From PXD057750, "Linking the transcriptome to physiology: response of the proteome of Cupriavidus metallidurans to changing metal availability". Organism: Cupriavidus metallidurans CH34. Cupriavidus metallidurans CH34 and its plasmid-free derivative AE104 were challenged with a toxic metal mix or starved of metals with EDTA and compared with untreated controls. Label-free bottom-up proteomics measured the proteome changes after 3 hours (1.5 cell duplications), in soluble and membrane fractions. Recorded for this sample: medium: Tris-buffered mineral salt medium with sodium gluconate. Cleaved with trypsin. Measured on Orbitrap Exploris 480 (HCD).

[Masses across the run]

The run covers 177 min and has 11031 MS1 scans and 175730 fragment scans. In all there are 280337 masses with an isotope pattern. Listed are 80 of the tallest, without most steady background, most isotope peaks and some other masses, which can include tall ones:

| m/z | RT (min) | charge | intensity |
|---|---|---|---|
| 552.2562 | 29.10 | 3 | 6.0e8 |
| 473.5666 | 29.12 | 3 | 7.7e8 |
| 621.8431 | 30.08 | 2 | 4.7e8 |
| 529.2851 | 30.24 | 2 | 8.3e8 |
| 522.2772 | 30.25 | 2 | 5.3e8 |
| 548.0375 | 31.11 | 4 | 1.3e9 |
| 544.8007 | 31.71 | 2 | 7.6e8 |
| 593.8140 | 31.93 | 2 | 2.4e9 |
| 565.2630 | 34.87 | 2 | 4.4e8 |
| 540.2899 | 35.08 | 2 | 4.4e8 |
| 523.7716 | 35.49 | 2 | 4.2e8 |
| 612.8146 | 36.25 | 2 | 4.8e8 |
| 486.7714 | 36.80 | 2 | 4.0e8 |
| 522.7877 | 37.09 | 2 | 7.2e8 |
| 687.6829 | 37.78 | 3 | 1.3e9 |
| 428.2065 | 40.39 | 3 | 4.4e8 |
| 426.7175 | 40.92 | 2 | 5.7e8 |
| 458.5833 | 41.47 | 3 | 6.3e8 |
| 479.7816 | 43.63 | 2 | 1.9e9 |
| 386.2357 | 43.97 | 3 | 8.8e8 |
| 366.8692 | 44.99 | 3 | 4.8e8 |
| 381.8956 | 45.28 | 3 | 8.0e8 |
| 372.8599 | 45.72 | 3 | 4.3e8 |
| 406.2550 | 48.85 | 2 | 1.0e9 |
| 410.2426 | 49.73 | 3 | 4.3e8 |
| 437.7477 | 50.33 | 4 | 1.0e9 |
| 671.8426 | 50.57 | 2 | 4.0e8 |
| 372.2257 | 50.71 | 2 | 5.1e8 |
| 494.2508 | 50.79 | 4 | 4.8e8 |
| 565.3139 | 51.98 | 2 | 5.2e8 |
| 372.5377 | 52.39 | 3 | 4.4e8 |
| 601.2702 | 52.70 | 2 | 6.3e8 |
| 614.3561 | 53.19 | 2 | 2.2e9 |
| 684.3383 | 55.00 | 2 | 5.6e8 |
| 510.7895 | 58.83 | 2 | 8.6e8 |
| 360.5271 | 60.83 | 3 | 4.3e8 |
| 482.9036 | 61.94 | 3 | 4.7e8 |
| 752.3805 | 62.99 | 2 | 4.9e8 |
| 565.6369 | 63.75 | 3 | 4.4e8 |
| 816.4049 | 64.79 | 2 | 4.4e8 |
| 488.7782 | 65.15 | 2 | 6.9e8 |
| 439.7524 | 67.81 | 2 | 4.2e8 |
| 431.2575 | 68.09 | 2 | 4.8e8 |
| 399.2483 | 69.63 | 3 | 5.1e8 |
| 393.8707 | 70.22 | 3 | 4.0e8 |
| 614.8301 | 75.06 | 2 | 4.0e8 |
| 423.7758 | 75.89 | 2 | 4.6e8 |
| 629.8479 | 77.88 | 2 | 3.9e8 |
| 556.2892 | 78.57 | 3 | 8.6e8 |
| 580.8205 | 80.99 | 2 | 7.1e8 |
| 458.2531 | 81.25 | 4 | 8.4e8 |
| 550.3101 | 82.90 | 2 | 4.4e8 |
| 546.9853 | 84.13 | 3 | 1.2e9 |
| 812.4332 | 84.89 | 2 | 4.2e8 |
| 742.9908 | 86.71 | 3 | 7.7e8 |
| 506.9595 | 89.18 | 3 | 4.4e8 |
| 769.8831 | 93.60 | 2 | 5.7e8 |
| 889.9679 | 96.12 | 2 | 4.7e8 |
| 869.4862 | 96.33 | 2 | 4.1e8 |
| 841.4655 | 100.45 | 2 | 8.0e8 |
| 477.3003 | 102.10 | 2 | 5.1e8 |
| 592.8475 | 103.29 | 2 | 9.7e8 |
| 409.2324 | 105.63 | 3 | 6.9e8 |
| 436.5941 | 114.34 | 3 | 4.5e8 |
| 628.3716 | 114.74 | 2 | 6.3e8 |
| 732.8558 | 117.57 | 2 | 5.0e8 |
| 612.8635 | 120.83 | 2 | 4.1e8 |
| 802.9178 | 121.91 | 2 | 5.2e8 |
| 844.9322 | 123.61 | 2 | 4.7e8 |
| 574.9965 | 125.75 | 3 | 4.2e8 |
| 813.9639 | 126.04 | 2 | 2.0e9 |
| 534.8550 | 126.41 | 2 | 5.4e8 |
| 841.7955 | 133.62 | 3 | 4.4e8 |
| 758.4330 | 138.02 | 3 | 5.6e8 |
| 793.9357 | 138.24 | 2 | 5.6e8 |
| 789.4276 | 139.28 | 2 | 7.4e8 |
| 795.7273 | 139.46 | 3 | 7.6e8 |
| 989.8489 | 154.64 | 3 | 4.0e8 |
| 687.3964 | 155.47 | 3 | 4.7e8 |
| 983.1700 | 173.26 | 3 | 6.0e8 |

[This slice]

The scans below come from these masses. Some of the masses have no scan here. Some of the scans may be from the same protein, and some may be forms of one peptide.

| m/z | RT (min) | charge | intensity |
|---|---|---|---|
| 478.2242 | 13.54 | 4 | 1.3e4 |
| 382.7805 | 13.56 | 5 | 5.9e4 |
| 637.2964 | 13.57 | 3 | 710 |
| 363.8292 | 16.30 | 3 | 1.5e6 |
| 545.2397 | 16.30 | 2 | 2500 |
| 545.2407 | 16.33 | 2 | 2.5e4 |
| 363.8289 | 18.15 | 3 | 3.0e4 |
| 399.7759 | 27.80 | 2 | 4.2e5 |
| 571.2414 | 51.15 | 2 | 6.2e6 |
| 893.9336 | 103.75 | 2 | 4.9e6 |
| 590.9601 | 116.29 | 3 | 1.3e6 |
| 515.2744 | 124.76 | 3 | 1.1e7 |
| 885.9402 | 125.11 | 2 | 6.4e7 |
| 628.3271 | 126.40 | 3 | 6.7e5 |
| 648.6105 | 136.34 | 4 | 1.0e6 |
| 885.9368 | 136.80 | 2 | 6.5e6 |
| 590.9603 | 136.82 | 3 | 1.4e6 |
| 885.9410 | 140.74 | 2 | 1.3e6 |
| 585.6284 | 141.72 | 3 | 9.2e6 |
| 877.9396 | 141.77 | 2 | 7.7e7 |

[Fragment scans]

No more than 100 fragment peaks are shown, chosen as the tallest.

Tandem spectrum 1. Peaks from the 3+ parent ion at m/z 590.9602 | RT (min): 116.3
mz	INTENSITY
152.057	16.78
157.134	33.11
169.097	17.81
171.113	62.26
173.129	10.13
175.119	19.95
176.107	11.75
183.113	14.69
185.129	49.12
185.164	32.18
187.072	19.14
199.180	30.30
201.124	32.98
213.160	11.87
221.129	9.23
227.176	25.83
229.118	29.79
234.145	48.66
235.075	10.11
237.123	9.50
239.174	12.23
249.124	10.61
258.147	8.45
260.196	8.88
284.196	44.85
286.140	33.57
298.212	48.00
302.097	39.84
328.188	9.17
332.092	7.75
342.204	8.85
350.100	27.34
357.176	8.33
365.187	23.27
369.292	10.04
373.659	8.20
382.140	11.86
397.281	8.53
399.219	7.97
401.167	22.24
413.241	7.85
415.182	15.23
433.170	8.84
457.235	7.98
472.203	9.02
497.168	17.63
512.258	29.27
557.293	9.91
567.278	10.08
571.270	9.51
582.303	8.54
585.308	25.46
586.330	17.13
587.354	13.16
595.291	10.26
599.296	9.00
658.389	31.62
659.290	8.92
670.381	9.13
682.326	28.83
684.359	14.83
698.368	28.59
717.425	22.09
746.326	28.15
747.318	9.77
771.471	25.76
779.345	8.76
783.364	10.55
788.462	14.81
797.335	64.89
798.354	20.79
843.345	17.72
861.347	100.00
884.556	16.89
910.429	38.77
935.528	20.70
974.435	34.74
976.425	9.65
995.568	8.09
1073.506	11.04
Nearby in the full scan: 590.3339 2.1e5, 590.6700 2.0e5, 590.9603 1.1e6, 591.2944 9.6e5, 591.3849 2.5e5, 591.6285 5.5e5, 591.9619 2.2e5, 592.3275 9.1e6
Fragment matches: 234.145 y2+ +SK | 365.187 y3+ +M | 512.258 y4+ +F | 659.290 y5+ +M[Oxidation] | 746.326 y6+ +S | 373.659 y6++ | 861.347 y7+ +D | 974.435 y8+ +I | 1073.506 y9+ +V | 171.113 b2+ +VA | 284.196 b3+ +L | 397.281 b4+ +L | 698.368 b7+ +DGE | 595.291 y5-CH4SO+ | 682.326 y6-CH4SO+ | 843.345 y7-H2O+ | 910.429 y8-CH4SO+ | 670.381 a7+ | 286.140 internal LDG | 298.212 internal ALL | 302.097 internal DGE | 328.188 internal VID | 332.092 internal DSM[Oxidation]-H2O | 342.204 internal LLD | 350.100 internal DSM[Oxidation] | 401.167 internal DGEV | 413.241 internal ALLD | 415.182 internal LDGE | 497.168 internal DSM[Oxidation]F
Leading candidate: VALLDGEVIDSM[Oxidation]FMSK, 99%

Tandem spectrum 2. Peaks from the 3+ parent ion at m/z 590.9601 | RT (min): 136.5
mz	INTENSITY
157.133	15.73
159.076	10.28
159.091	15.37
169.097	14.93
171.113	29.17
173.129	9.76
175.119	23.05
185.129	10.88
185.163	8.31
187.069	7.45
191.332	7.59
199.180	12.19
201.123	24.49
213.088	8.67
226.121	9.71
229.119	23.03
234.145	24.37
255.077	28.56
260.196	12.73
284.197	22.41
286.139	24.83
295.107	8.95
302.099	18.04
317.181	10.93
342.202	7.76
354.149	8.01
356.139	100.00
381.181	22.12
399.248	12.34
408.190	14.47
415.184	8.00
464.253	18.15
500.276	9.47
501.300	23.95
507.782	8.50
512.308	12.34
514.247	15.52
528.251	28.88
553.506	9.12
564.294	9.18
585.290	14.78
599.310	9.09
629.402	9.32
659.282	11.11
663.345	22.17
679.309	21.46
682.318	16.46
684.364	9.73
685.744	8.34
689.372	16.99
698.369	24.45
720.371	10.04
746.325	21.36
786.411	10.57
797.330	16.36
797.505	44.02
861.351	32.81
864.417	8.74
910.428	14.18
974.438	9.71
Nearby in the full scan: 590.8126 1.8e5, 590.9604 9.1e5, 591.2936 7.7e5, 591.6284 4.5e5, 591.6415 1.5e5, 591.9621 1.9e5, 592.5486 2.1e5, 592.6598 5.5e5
The same precursor as scan 1, but 20 min later. A modification may sit on another residue here, which would move the fragments between the two sites. Shared peaks include scan 1's b2+, b3+, b7+, y2+, y5+, y6+, y7+ and y8+.
Fragment matches: 234.145 y2+ +SK | 381.181 y3+ +M[Oxidation] | 528.251 y4+ +F | 659.282 y5+ +M | 746.325 y6+ +S | 861.351 y7+ +D | 974.438 y8+ +I | 171.113 b2+ +VA | 284.197 b3+ +L | 512.308 b5+ +LD | 698.369 b7+ +GE | 317.181 y3-CH4SO+ | 464.253 y4-CH4SO+ | 585.290 parent-NH3+++ | 286.139 internal LDG | 302.099 internal DGE | 342.202 internal LLD | 415.184 internal LDGE
Leading candidate: VALLDGEVIDSMFM[Oxidation]SK, 99%

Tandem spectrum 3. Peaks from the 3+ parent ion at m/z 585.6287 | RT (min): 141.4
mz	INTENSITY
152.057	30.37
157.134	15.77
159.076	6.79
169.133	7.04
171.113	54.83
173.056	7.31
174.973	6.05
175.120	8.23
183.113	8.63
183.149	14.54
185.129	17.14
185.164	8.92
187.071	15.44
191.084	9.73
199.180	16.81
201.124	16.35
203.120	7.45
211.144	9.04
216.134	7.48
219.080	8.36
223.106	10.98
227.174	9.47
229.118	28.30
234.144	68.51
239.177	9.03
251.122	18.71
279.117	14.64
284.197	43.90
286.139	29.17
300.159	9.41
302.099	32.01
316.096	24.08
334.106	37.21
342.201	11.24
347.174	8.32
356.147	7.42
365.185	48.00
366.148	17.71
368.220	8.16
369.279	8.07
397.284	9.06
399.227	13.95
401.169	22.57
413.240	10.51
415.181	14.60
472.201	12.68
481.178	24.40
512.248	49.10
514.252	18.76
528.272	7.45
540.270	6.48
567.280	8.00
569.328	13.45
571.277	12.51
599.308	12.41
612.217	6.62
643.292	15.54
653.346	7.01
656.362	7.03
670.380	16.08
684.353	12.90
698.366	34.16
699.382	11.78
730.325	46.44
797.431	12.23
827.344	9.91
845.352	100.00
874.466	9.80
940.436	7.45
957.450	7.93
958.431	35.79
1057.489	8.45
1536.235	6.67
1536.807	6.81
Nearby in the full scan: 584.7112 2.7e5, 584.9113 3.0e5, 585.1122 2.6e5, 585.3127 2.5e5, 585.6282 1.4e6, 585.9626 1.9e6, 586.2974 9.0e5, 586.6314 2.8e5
Compared with scan 2, the neutral mass is about 15.99 Da lighter. Shared peaks include that scan's b2+, b3+, b7+ and y2+. Shifted by that mass: that scan's y3+ to 365.185, y4+ to 512.248, y5+ to 643.292, y6+ to 730.325, y7+ to 845.352.
Fragment matches: 234.144 y2+ +SK | 365.185 y3+ +M | 512.248 y4+ +F | 643.292 y5+ +M | 730.325 y6+ +S | 845.352 y7+ +D | 958.431 y8+ +I | 1057.489 y9+ +V | 171.113 b2+ +VA | 284.197 b3+ +L | 397.284 b4+ +L | 569.328 b6+ +DG | 698.366 b7+ +E | 797.431 b8+ +V | 216.134 y2-H2O+ | 347.174 y3-H2O+ | 827.344 y7-H2O+ | 940.436 y8-H2O+ | 670.380 a7+ | 157.134 internal AL-CO | 159.076 internal GE-CO | 173.056 internal DG | 185.129 internal AL | 187.071 internal GE | 191.084 internal SM-CO | 199.180 internal LL-CO | 201.124 internal LD-CO | 219.080 internal SM | 227.174 internal LL | 229.118 internal LD | 251.122 internal MF-CO | 279.117 internal MF | 286.139 internal LDG | 302.099 internal DGE | 316.096 internal DSM-H2O | 334.106 internal DSM | 342.201 internal LLD | 366.148 internal SMF | 401.169 internal DGEV | 413.240 internal ALLD | 415.181 internal LDGE
Leading candidate: VALLDGEVIDSMFMSK, 99%

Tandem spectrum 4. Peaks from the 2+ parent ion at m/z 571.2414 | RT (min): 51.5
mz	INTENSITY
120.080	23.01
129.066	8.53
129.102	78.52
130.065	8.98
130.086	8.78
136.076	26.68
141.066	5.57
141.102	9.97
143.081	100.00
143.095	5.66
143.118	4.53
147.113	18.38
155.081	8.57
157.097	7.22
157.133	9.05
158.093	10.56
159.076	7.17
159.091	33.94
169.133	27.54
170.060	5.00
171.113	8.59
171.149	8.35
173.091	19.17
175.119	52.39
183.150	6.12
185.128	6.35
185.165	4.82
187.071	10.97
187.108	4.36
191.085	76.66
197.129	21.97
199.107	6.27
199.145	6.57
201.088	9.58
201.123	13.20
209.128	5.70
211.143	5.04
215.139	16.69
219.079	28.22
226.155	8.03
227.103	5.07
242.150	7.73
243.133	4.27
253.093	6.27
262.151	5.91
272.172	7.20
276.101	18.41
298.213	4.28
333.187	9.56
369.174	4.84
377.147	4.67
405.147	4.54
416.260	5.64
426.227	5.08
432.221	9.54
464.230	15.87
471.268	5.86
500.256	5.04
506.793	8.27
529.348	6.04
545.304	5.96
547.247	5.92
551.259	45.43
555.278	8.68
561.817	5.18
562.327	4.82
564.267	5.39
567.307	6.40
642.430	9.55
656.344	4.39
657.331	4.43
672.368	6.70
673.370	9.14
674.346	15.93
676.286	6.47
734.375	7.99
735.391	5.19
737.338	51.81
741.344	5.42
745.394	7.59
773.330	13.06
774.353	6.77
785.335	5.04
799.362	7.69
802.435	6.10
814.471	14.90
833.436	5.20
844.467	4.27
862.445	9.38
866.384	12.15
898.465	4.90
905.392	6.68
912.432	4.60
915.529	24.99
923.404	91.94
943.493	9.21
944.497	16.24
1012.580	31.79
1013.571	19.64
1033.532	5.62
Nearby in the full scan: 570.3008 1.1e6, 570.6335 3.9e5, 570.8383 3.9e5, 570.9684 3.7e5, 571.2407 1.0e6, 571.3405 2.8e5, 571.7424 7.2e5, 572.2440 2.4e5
Fragment matches: 175.119 y1+ +R | 262.151 y2+ +S | 333.187 y3+ +A | 464.230 y4+ +M | 551.259 y5+ +S | 737.338 y6+ +W | 369.174 y6++ | 866.384 y7+ +E | 923.404 y8+ +G | 219.079 b2+ +SM | 276.101 b3+ +G | 405.147 b4+ +E | 158.093 y1-NH3+ | 905.392 y8-H2O+ | 191.085 a2+ | 377.147 a4+ | 159.091 imm W
Leading candidate: SMGEWSMASR, 99%

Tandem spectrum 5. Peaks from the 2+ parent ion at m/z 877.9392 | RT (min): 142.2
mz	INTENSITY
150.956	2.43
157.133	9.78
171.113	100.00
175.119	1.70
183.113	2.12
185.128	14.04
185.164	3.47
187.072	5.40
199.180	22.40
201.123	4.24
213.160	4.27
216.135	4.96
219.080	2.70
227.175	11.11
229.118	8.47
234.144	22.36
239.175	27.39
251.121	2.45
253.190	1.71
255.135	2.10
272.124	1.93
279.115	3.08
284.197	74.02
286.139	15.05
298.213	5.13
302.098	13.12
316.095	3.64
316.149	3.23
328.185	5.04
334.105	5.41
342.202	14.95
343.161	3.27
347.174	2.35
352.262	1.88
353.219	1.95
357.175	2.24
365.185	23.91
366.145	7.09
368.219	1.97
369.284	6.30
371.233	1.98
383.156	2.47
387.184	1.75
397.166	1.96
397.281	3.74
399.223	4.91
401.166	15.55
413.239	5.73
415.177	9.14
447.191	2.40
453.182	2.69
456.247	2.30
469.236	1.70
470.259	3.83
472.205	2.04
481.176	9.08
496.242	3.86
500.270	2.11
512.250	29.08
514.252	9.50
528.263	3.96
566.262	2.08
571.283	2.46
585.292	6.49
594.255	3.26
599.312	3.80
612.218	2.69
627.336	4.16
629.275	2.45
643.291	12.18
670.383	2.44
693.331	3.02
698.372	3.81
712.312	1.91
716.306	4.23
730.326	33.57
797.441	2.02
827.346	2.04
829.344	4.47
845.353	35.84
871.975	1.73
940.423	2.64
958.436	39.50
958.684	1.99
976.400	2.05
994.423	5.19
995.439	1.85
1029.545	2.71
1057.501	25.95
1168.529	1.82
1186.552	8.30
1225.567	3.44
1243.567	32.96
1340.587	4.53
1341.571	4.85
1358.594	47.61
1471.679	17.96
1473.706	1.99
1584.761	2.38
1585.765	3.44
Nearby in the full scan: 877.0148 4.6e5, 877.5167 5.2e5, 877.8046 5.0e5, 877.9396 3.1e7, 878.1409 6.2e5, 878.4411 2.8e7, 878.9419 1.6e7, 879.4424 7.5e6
The same neutral mass as scan 3, at another charge. The peaks in common include scan 3's y2+, y3+, y4+, y5+, y6+, y7+, y8+ and y9+.
Fragment matches: 234.144 y2+ +SK | 365.185 y3+ +M | 512.250 y4+ +F | 643.291 y5+ +M | 730.326 y6+ +S | 845.353 y7+ +D | 958.436 y8+ +I | 1057.501 y9+ +V | 1186.552 y10+ +E | 1243.567 y11+ +G | 1358.594 y12+ +D | 1471.679 y13+ +L | 1584.761 y14+ +L | 171.113 b2+ +VA | 284.197 b3+ +L | 397.281 b4+ +L | 698.372 b7+ +DGE | 797.441 b8+ +V | 216.135 y2-H2O+ | 347.174 y3-H2O+ | 712.312 y6-H2O+ | 827.346 y7-H2O+ | 940.423 y8-H2O+ | 1168.529 y10-H2O+ | 1225.567 y11-H2O+ | 1340.587 y12-H2O+ | 1341.571 y12-NH3+ | 369.284 a4+ | 157.133 internal AL-CO | 185.128 internal AL | 185.164 internal VI-CO | 187.072 internal GE | 199.180 internal LL-CO | 201.123 internal LD-CO | 213.160 internal VI | 219.080 internal SM | 227.175 internal LL | 229.118 internal LD | 251.121 internal MF-CO | 279.115 internal MF | 286.139 internal LDG | 298.213 internal ALL | 302.098 internal DGE | 316.095 internal DSM-H2O | 316.149 internal IDS | 328.185 internal VID | 334.105 internal DSM | 342.202 internal LLD | 366.145 internal SMF | 399.223 internal LLDG | 401.166 internal DGEV | 413.239 internal ALLD | 447.191 internal IDSM | 481.176 internal DSMF | 1585.765 y14+ isotope
Leading candidate: VALLDGEVIDSMFMSK, 99%

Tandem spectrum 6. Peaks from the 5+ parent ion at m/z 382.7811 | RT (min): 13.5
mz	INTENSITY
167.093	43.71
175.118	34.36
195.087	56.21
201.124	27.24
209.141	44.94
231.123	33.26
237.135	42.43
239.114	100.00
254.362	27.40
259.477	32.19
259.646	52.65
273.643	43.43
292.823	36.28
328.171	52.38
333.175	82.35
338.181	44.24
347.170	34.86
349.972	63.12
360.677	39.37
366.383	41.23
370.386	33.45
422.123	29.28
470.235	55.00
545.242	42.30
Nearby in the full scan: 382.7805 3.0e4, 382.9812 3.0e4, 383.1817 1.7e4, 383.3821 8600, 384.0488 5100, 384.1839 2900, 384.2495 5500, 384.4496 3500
Fragment matches: 333.175 y3+ +GEK | 167.093 y3++ | 470.235 y4+ +H | 545.242 y9++ | 239.114 b2+ +TH | 338.181 b3+ +V | 273.643 b5++ +AH
Leading candidate: THVAHM[Oxidation]KHGDFYHGEK, 90%

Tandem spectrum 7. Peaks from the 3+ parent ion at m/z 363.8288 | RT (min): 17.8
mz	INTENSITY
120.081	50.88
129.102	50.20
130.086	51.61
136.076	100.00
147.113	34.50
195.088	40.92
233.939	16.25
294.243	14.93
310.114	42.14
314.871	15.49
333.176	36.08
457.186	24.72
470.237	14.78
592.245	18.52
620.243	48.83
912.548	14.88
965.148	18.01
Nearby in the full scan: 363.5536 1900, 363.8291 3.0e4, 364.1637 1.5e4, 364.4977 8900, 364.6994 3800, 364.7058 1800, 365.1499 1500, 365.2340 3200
Fragment matches: 147.113 y1+ +K | 333.176 y3+ +GE | 470.237 y4+ +H | 195.088 b2+ +HG | 310.114 b3+ +D | 457.186 b4+ +F | 620.243 b5+ +Y | 129.102 y1-H2O+ | 130.086 y1-NH3+ | 120.081 imm F | 136.076 imm Y
Leading candidate: HGDFYHGEK, 99%

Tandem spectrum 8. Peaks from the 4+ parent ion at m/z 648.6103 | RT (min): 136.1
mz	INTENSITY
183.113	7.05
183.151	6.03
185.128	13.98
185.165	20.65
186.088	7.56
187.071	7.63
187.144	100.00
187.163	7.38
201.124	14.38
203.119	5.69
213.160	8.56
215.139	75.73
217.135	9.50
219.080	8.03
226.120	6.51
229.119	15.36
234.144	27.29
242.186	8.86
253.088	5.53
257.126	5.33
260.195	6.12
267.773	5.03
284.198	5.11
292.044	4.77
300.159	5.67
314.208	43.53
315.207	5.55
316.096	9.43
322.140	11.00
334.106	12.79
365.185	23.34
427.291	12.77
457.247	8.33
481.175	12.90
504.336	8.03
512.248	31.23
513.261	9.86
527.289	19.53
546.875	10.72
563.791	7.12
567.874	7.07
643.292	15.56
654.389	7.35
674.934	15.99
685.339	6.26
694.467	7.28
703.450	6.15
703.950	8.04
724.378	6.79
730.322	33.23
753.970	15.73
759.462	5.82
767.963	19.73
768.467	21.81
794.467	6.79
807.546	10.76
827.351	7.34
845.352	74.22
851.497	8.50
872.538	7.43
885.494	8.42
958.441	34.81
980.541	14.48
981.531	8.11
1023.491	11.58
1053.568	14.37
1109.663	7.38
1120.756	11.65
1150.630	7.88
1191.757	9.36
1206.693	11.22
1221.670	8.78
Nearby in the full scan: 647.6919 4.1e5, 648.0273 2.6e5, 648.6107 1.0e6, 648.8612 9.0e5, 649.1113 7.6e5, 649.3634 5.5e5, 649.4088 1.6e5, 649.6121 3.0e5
Fragment matches: 234.144 y2+ +SK | 365.185 y3+ +M | 512.248 y4+ +F | 643.292 y5+ +M | 730.322 y6+ +S | 845.352 y7+ +D | 958.441 y8+ +I | 215.139 b2+ +TI | 314.208 b3+ +V | 427.291 b4+ +L | 504.336 b9++ | 1120.756 b10+ +L | 674.934 b12++ +LD | 703.450 b13++ +G | 767.963 b14++ +E | 827.351 y7-H2O+ | 759.462 b14-NH3++ | 187.144 a2+ | 185.128 internal AL | 185.165 internal IV-CO | 187.071 internal GE | 201.124 internal LD-CO | 213.160 internal IV | 219.080 internal SM | 229.119 internal LD | 242.186 internal LK | 284.198 internal VAL | 316.096 internal DSM-H2O | 334.106 internal DSM | 481.175 internal DSMF | 703.950 b13++ isotope | 768.467 b14++ isotope
Leading candidate: TIVLKPK[Carbamidomethyl]VALLDGEVIDSMFMSK, 35% / TIVLK[Carbamidomethyl]PKVALLDGEVIDSMFMSK, 35%

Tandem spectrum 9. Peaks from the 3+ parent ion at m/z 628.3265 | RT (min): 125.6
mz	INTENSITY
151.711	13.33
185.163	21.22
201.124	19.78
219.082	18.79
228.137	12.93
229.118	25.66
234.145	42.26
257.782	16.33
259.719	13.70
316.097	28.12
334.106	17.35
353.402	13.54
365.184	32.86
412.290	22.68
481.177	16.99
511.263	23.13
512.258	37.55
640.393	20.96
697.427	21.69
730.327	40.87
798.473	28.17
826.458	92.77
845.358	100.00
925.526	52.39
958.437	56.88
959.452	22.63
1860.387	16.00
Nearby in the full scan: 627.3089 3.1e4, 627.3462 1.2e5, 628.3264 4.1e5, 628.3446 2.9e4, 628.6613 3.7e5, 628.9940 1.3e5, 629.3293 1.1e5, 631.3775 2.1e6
Against scan 3, this peptide measures about 128.09 Da heavier. The peaks in common include scan 3's y2+, y3+, y4+, y6+, y7+ and y8+. Moved by the same mass: scan 3's b3+ to 412.290 (b4+ here), b6+ to 697.427 (b7+ here), b7+ to 826.458 (b8+ here), b8+ to 925.526 (b9+ here).
Fragment matches: 234.145 y2+ +SK | 365.184 y3+ +M | 512.258 y4+ +F | 730.327 y6+ +SM | 845.358 y7+ +D | 958.437 y8+ +I | 412.290 b4+ | 640.393 b6+ +LD | 697.427 b7+ +G | 826.458 b8+ +E | 925.526 b9+ +V | 798.473 a8+ | 201.124 internal LD-CO | 229.118 internal LD | 316.097 internal DSM-H2O | 334.106 internal DSM | 481.177 internal DSMF
Leading candidate: KVALLDGEVIDSMFMSK, 99%

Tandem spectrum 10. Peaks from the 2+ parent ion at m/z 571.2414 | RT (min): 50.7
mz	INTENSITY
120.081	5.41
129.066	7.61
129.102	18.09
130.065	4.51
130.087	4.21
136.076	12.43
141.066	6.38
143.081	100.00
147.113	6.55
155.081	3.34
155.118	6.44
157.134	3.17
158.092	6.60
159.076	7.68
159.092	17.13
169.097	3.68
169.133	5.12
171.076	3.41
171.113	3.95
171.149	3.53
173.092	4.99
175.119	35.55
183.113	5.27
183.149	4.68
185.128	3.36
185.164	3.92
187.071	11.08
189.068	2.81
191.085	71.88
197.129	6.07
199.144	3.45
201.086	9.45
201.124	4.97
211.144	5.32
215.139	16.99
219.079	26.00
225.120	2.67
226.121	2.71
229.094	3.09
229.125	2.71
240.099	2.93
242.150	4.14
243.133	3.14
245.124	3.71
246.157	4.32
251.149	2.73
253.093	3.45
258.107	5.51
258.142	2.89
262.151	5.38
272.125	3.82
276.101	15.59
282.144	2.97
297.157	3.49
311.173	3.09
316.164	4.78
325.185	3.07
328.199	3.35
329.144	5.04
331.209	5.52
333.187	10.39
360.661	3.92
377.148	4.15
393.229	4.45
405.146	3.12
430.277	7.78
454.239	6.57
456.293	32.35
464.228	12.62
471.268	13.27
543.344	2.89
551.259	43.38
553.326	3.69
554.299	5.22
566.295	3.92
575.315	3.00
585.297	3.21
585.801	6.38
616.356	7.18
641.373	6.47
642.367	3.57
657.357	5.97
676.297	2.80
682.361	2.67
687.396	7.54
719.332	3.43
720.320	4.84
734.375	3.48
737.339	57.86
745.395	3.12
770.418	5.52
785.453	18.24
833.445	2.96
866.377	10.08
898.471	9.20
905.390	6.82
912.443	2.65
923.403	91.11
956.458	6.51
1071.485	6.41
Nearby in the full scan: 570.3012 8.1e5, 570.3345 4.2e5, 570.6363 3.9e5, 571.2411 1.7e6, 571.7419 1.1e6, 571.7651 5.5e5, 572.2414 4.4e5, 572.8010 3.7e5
Same precursor as scan 4. Recurring here: that scan's y1+, y2+, y3+, y4+, y5+, y6+, y7+ and y8+.
Fragment matches: 175.119 y1+ +R | 262.151 y2+ +S | 333.187 y3+ +A | 464.228 y4+ +M | 551.259 y5+ +S | 737.339 y6+ +W | 866.377 y7+ +E | 923.403 y8+ +G | 219.079 b2+ +SM | 276.101 b3+ +G | 405.146 b4+ +E | 158.092 y1-NH3+ | 245.124 y2-NH3+ | 316.164 y3-NH3+ | 719.332 y6-H2O+ | 360.661 y6-NH3++ | 905.390 y8-H2O+ | 191.085 a2+ | 377.148 a4+ | 141.066 internal AS-H2O | 159.076 internal AS | 187.071 internal GE | 189.068 internal MG | 159.092 imm W
Leading candidate: SMGEWSMASR, 99%

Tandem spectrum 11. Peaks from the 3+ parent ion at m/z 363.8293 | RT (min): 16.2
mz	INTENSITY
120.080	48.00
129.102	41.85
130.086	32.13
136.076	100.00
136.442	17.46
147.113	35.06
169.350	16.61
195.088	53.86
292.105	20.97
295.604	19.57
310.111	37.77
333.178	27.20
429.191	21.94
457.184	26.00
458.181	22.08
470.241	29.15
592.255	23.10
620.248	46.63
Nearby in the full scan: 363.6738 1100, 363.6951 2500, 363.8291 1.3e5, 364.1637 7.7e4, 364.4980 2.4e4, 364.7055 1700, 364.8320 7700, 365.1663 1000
The same precursor as scan 7, but 2 min earlier. Recurring here: scan 7's b2+, b3+, b4+, b5+, y1+, y3+ and y4+.
Fragment matches: 147.113 y1+ +K | 333.178 y3+ +GE | 470.241 y4+ +H | 195.088 b2+ +HG | 310.111 b3+ +D | 457.184 b4+ +F | 620.248 b5+ +Y | 129.102 y1-H2O+ | 130.086 y1-NH3+ | 292.105 b3-H2O+ | 429.191 a4+ | 592.255 a5+ | 120.080 imm F | 136.076 imm Y
Leading candidate: HGDFYHGEK, 99%

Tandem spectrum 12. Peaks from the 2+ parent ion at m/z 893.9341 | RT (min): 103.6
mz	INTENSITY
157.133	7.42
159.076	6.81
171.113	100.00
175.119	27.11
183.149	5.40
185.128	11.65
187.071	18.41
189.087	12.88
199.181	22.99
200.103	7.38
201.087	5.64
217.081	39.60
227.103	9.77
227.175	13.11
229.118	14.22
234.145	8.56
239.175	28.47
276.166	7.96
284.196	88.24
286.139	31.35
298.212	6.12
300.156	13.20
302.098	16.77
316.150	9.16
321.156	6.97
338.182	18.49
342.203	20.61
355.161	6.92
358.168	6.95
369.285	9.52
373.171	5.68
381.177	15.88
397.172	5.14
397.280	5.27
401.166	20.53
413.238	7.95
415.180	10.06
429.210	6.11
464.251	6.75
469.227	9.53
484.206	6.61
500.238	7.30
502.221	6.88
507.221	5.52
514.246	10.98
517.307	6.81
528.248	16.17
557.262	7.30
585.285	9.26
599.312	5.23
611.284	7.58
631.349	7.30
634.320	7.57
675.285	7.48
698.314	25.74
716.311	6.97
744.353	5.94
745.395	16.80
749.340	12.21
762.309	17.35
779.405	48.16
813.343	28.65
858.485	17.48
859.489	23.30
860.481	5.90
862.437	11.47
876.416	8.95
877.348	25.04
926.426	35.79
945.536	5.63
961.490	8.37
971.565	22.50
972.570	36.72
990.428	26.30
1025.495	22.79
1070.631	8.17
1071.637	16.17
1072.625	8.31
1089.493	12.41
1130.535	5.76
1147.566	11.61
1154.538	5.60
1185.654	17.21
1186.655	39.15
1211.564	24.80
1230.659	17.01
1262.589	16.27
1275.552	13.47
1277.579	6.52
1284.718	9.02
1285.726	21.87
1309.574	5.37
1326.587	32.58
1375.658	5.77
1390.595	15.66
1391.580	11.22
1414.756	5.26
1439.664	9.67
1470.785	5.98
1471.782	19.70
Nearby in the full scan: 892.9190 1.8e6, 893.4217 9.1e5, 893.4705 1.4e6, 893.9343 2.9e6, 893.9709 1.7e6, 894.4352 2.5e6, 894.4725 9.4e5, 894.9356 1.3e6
Compared with scan 1, the neutral mass is about 15.99 Da heavier. Recurring here: that scan's b2+, b3+, b4+ and y2+. Shifted by that mass: scan 1's y3+ to 381.177, y4+ to 528.248, y5+ to 675.285, y6+ to 762.309, y7+ to 877.348.
Fragment matches: 234.145 y2+ +SK | 381.177 y3+ +M[Oxidation] | 528.248 y4+ +F | 675.285 y5+ +M[Oxidation] | 762.309 y6+ +S | 877.348 y7+ +D | 990.428 y8+ +I | 1089.493 y9+ +V | 1275.552 y11+ +GE | 1390.595 y12+ +D | 171.113 b2+ +VA | 284.196 b3+ +L | 397.280 b4+ +L | 464.251 y4-CH4SO+ | 611.284 y5-CH4SO+ | 698.314 y6-CH4SO+ | 813.343 y7-CH4SO+ | 926.426 y8-CH4SO+ | 1025.495 y9-CH4SO+ | 1154.538 y10-CH4SO+ | 1211.564 y11-CH4SO+ | 1326.587 y12-CH4SO+ | 1439.664 y13-CH4SO+ | 369.285 a4+ | 286.139 internal LDG | 298.212 internal ALL | 302.098 internal DGE | 316.150 internal IDS | 342.203 internal LLD | 401.166 internal DGEV | 413.238 internal ALLD | 415.180 internal LDGE
Leading candidate: VALLDGEVIDSM[Oxidation]FM[Oxidation]SK, 99%

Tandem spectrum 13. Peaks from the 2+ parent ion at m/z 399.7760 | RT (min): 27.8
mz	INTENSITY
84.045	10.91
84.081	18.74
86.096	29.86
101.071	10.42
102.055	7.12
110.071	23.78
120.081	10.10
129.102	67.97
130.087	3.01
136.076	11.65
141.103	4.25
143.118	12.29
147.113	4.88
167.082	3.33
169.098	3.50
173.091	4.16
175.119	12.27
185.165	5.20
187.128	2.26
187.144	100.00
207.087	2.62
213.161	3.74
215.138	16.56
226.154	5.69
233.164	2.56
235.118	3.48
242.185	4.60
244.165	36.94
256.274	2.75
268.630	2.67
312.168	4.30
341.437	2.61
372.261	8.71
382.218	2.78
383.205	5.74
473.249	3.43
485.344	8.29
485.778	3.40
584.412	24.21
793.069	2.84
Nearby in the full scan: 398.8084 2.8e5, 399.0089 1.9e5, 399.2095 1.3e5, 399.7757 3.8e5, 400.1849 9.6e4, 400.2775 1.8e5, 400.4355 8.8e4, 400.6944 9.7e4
Fragment matches: 147.113 y1+ +K | 244.165 y2+ +P | 372.261 y3+ +K | 485.344 y4+ +L | 584.412 y5+ +V | 215.138 b2+ +TI | 129.102 y1-H2O+ | 130.087 y1-NH3+ | 226.154 y2-H2O+ | 187.144 a2+ | 185.165 internal IV-CO | 213.161 internal IV | 242.185 internal LK | 84.081 imm K-NH3 | 86.096 imm L/I
Leading candidate: TIVLKPK, 99%

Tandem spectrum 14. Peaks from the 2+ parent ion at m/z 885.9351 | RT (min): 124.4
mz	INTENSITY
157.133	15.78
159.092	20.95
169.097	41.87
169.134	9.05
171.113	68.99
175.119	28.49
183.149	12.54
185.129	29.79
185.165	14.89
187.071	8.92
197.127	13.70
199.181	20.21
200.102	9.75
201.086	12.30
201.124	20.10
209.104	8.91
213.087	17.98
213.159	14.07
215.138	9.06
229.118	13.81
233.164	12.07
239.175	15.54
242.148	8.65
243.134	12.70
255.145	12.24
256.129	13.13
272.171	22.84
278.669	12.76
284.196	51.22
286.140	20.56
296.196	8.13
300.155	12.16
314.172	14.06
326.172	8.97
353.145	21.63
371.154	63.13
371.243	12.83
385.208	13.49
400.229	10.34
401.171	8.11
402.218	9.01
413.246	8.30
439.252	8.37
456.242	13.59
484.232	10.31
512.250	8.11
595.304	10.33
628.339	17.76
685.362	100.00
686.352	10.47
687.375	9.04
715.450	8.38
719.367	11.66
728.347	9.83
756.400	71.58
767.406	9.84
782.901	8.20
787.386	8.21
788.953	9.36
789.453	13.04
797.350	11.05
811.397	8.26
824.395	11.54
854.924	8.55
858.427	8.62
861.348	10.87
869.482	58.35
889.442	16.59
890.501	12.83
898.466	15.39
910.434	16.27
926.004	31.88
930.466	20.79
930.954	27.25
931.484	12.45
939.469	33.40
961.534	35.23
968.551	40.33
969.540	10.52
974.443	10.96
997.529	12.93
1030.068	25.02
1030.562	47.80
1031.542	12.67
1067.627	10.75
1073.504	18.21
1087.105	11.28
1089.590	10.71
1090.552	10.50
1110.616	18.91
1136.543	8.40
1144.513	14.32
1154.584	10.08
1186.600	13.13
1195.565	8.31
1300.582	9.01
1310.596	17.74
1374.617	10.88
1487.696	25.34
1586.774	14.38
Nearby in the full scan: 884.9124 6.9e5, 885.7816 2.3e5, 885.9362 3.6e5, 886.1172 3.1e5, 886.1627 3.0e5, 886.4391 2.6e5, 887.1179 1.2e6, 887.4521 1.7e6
Same neutral mass as scan 2, at another charge, but 12 min earlier. A modification may sit on another residue here, which would move the fragments between the two sites. Shared peaks include that scan's b2+, b3+, y7+ and y8+.
Fragment matches: 512.250 y4+ | 861.348 y7+ +DSM[Oxidation] | 974.443 y8+ +I | 1073.504 y9+ +V | 1374.617 y12+ +DGE | 1487.696 y13+ +L | 171.113 b2+ +VA | 284.196 b3+ +L | 797.350 y7-CH4SO+ | 910.434 y8-CH4SO+ | 1195.565 y11-CH4SO+ | 1310.596 y12-CH4SO+
Leading candidate: VALLDGEVIDSM[Oxidation]FMSK, 75% / VALLDGEVIDSMFM[Oxidation]SK, 10%

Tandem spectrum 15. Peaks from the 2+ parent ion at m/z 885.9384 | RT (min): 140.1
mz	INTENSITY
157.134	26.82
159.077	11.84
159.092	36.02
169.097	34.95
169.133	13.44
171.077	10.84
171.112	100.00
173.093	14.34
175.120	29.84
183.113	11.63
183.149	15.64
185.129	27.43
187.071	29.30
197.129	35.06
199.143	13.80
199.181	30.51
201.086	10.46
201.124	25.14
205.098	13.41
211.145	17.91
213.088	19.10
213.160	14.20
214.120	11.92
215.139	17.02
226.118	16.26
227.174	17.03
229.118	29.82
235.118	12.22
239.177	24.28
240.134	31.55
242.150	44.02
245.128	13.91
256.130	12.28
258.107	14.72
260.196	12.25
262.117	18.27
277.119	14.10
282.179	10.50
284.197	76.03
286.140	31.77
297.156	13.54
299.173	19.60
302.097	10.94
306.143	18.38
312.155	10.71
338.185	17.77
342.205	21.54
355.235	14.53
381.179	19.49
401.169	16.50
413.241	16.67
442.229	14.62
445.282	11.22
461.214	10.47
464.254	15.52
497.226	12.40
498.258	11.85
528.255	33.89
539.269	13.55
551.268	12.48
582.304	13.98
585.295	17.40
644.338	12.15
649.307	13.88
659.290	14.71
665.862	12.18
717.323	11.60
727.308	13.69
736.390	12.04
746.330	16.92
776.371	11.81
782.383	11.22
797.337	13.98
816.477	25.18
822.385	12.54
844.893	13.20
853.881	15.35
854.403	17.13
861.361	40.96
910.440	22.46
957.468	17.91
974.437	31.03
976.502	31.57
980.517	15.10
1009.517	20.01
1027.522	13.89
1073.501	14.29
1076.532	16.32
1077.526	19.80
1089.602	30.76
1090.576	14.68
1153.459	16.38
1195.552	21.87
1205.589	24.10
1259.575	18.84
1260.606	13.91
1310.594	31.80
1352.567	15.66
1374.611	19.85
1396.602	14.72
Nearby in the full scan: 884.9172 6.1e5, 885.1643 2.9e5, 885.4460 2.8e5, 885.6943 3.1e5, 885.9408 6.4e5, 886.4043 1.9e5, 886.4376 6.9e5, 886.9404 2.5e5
The same neutral mass as scan 1, in a different charge state, but 24 min later. A modification may sit on another residue here, which would move the fragments between the two sites. The peaks in common include that scan's b2+, b3+, y5+, y6+, y7+, y8+ and y9+.
Fragment matches: 381.179 y3+ +M[Oxidation]SK | 528.255 y4+ +F | 659.290 y5+ +M | 746.330 y6+ +S | 861.361 y7+ +D | 974.437 y8+ +I | 1073.501 y9+ +V | 1259.575 y11+ +GE | 1374.611 y12+ +D | 171.112 b2+ +VA | 284.197 b3+ +L | 464.254 y4-CH4SO+ | 910.440 y8-CH4SO+ | 1310.594 y12-CH4SO+
Leading candidate: VALLDGEVIDSMFM[Oxidation]SK, 98%

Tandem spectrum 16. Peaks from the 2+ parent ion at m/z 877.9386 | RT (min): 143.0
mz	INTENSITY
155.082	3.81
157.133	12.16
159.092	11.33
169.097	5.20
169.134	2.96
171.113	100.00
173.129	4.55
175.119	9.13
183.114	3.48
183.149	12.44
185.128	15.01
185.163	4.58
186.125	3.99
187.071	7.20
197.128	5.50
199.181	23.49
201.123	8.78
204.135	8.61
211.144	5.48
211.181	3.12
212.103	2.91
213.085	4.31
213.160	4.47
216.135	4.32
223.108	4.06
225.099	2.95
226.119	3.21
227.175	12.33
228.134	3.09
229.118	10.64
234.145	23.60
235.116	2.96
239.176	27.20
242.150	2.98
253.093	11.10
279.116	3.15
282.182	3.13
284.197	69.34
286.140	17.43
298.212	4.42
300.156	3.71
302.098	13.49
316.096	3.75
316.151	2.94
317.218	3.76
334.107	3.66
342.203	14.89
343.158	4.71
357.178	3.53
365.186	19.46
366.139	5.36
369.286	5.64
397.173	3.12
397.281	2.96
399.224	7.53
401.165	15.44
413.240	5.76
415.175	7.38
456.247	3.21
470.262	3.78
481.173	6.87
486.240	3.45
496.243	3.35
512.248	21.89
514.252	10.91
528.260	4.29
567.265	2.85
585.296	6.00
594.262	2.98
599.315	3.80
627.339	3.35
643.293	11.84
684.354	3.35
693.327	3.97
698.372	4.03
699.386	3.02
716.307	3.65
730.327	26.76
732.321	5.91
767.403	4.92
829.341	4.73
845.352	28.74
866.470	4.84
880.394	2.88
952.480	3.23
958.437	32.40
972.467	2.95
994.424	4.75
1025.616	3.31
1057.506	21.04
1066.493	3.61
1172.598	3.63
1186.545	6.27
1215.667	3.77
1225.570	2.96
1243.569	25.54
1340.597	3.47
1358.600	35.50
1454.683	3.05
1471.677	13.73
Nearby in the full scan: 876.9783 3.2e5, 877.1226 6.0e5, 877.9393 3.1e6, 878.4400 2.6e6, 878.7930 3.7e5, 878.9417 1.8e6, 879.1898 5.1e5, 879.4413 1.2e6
The same precursor as scan 5. The peaks in common include that scan's y6+, y7+, y8+, y9+, y10+, y11+, y12+ and y13+.
Fragment matches: 234.145 y2+ +SK | 365.186 y3+ +M | 643.293 y5+ +MF | 730.327 y6+ +S | 845.352 y7+ +D | 958.437 y8+ +I | 1057.506 y9+ +V | 1186.545 y10+ +E | 1243.569 y11+ +G | 1358.600 y12+ +D | 1471.677 y13+ +L | 171.113 b2+ +VA | 284.197 b3+ +L | 397.281 b4+ +L | 698.372 b7+ +DGE | 216.135 y2-H2O+ | 1340.597 y12-H2O+ | 369.286 a4+ | 157.133 internal AL-CO | 185.128 internal AL | 185.163 internal VI-CO | 187.071 internal GE | 199.181 internal LL-CO | 201.123 internal LD-CO | 213.160 internal VI | 227.175 internal LL | 229.118 internal LD | 279.116 internal MF | 286.140 internal LDG | 298.212 internal ALL | 302.098 internal DGE | 316.096 internal DSM-H2O | 316.151 internal IDS | 334.107 internal DSM | 342.203 internal LLD | 399.224 internal LLDG | 401.165 internal DGEV | 413.240 internal ALLD | 481.173 internal DSMF
Leading candidate: VALLDGEVIDSMFMSK, 99%

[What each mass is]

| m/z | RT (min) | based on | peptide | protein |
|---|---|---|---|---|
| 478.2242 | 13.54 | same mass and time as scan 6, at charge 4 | THVAHM[Oxidation]KHGDFYHGEK | icdA |
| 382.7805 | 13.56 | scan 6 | THVAHM[Oxidation]KHGDFYHGEK | icdA |
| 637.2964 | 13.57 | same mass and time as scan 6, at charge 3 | THVAHM[Oxidation]KHGDFYHGEK | icdA |
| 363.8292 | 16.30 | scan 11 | HGDFYHGEK | icdA |
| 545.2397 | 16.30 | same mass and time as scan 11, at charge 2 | HGDFYHGEK | icdA |
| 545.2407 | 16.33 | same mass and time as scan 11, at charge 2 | HGDFYHGEK | icdA |
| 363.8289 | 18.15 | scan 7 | HGDFYHGEK | icdA |
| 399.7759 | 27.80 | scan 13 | TIVLKPK | icdA |
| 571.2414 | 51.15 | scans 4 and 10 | SMGEWSMASR | icdA |
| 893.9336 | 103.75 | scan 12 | VALLDGEVIDSM[Oxidation]FM[Oxidation]SK | icdA |
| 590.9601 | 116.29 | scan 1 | VALLDGEVIDSM[Oxidation]FMSK | icdA |
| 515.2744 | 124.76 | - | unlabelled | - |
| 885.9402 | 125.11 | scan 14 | VALLDGEVIDSM[Oxidation]FMSK (site uncertain) | icdA |
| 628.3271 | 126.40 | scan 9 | KVALLDGEVIDSMFMSK | icdA |
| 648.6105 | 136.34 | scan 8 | TIVLKPK[Carbamidomethyl]VALLDGEVIDSMFMSK (only a guess) | icdA, if the peptide is right |
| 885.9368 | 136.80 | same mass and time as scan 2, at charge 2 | VALLDGEVIDSMFM[Oxidation]SK | icdA |
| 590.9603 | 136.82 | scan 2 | VALLDGEVIDSMFM[Oxidation]SK | icdA |
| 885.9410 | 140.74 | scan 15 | VALLDGEVIDSMFM[Oxidation]SK | icdA |
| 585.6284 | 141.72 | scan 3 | VALLDGEVIDSMFMSK | icdA |
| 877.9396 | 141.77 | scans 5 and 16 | VALLDGEVIDSMFMSK | icdA |

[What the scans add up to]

- Scans 1, 2, 3, 4, 5, 6, 7, 9, 10, 11, 12, 13, 14, 15 and 16: 6 peptides of Isocitrate dehydrogenase [NADP] (icdA, Q1LGX5). These scans cover residues 163-188 and 209-231 of its 747 residues. Scan 8 may belong here too.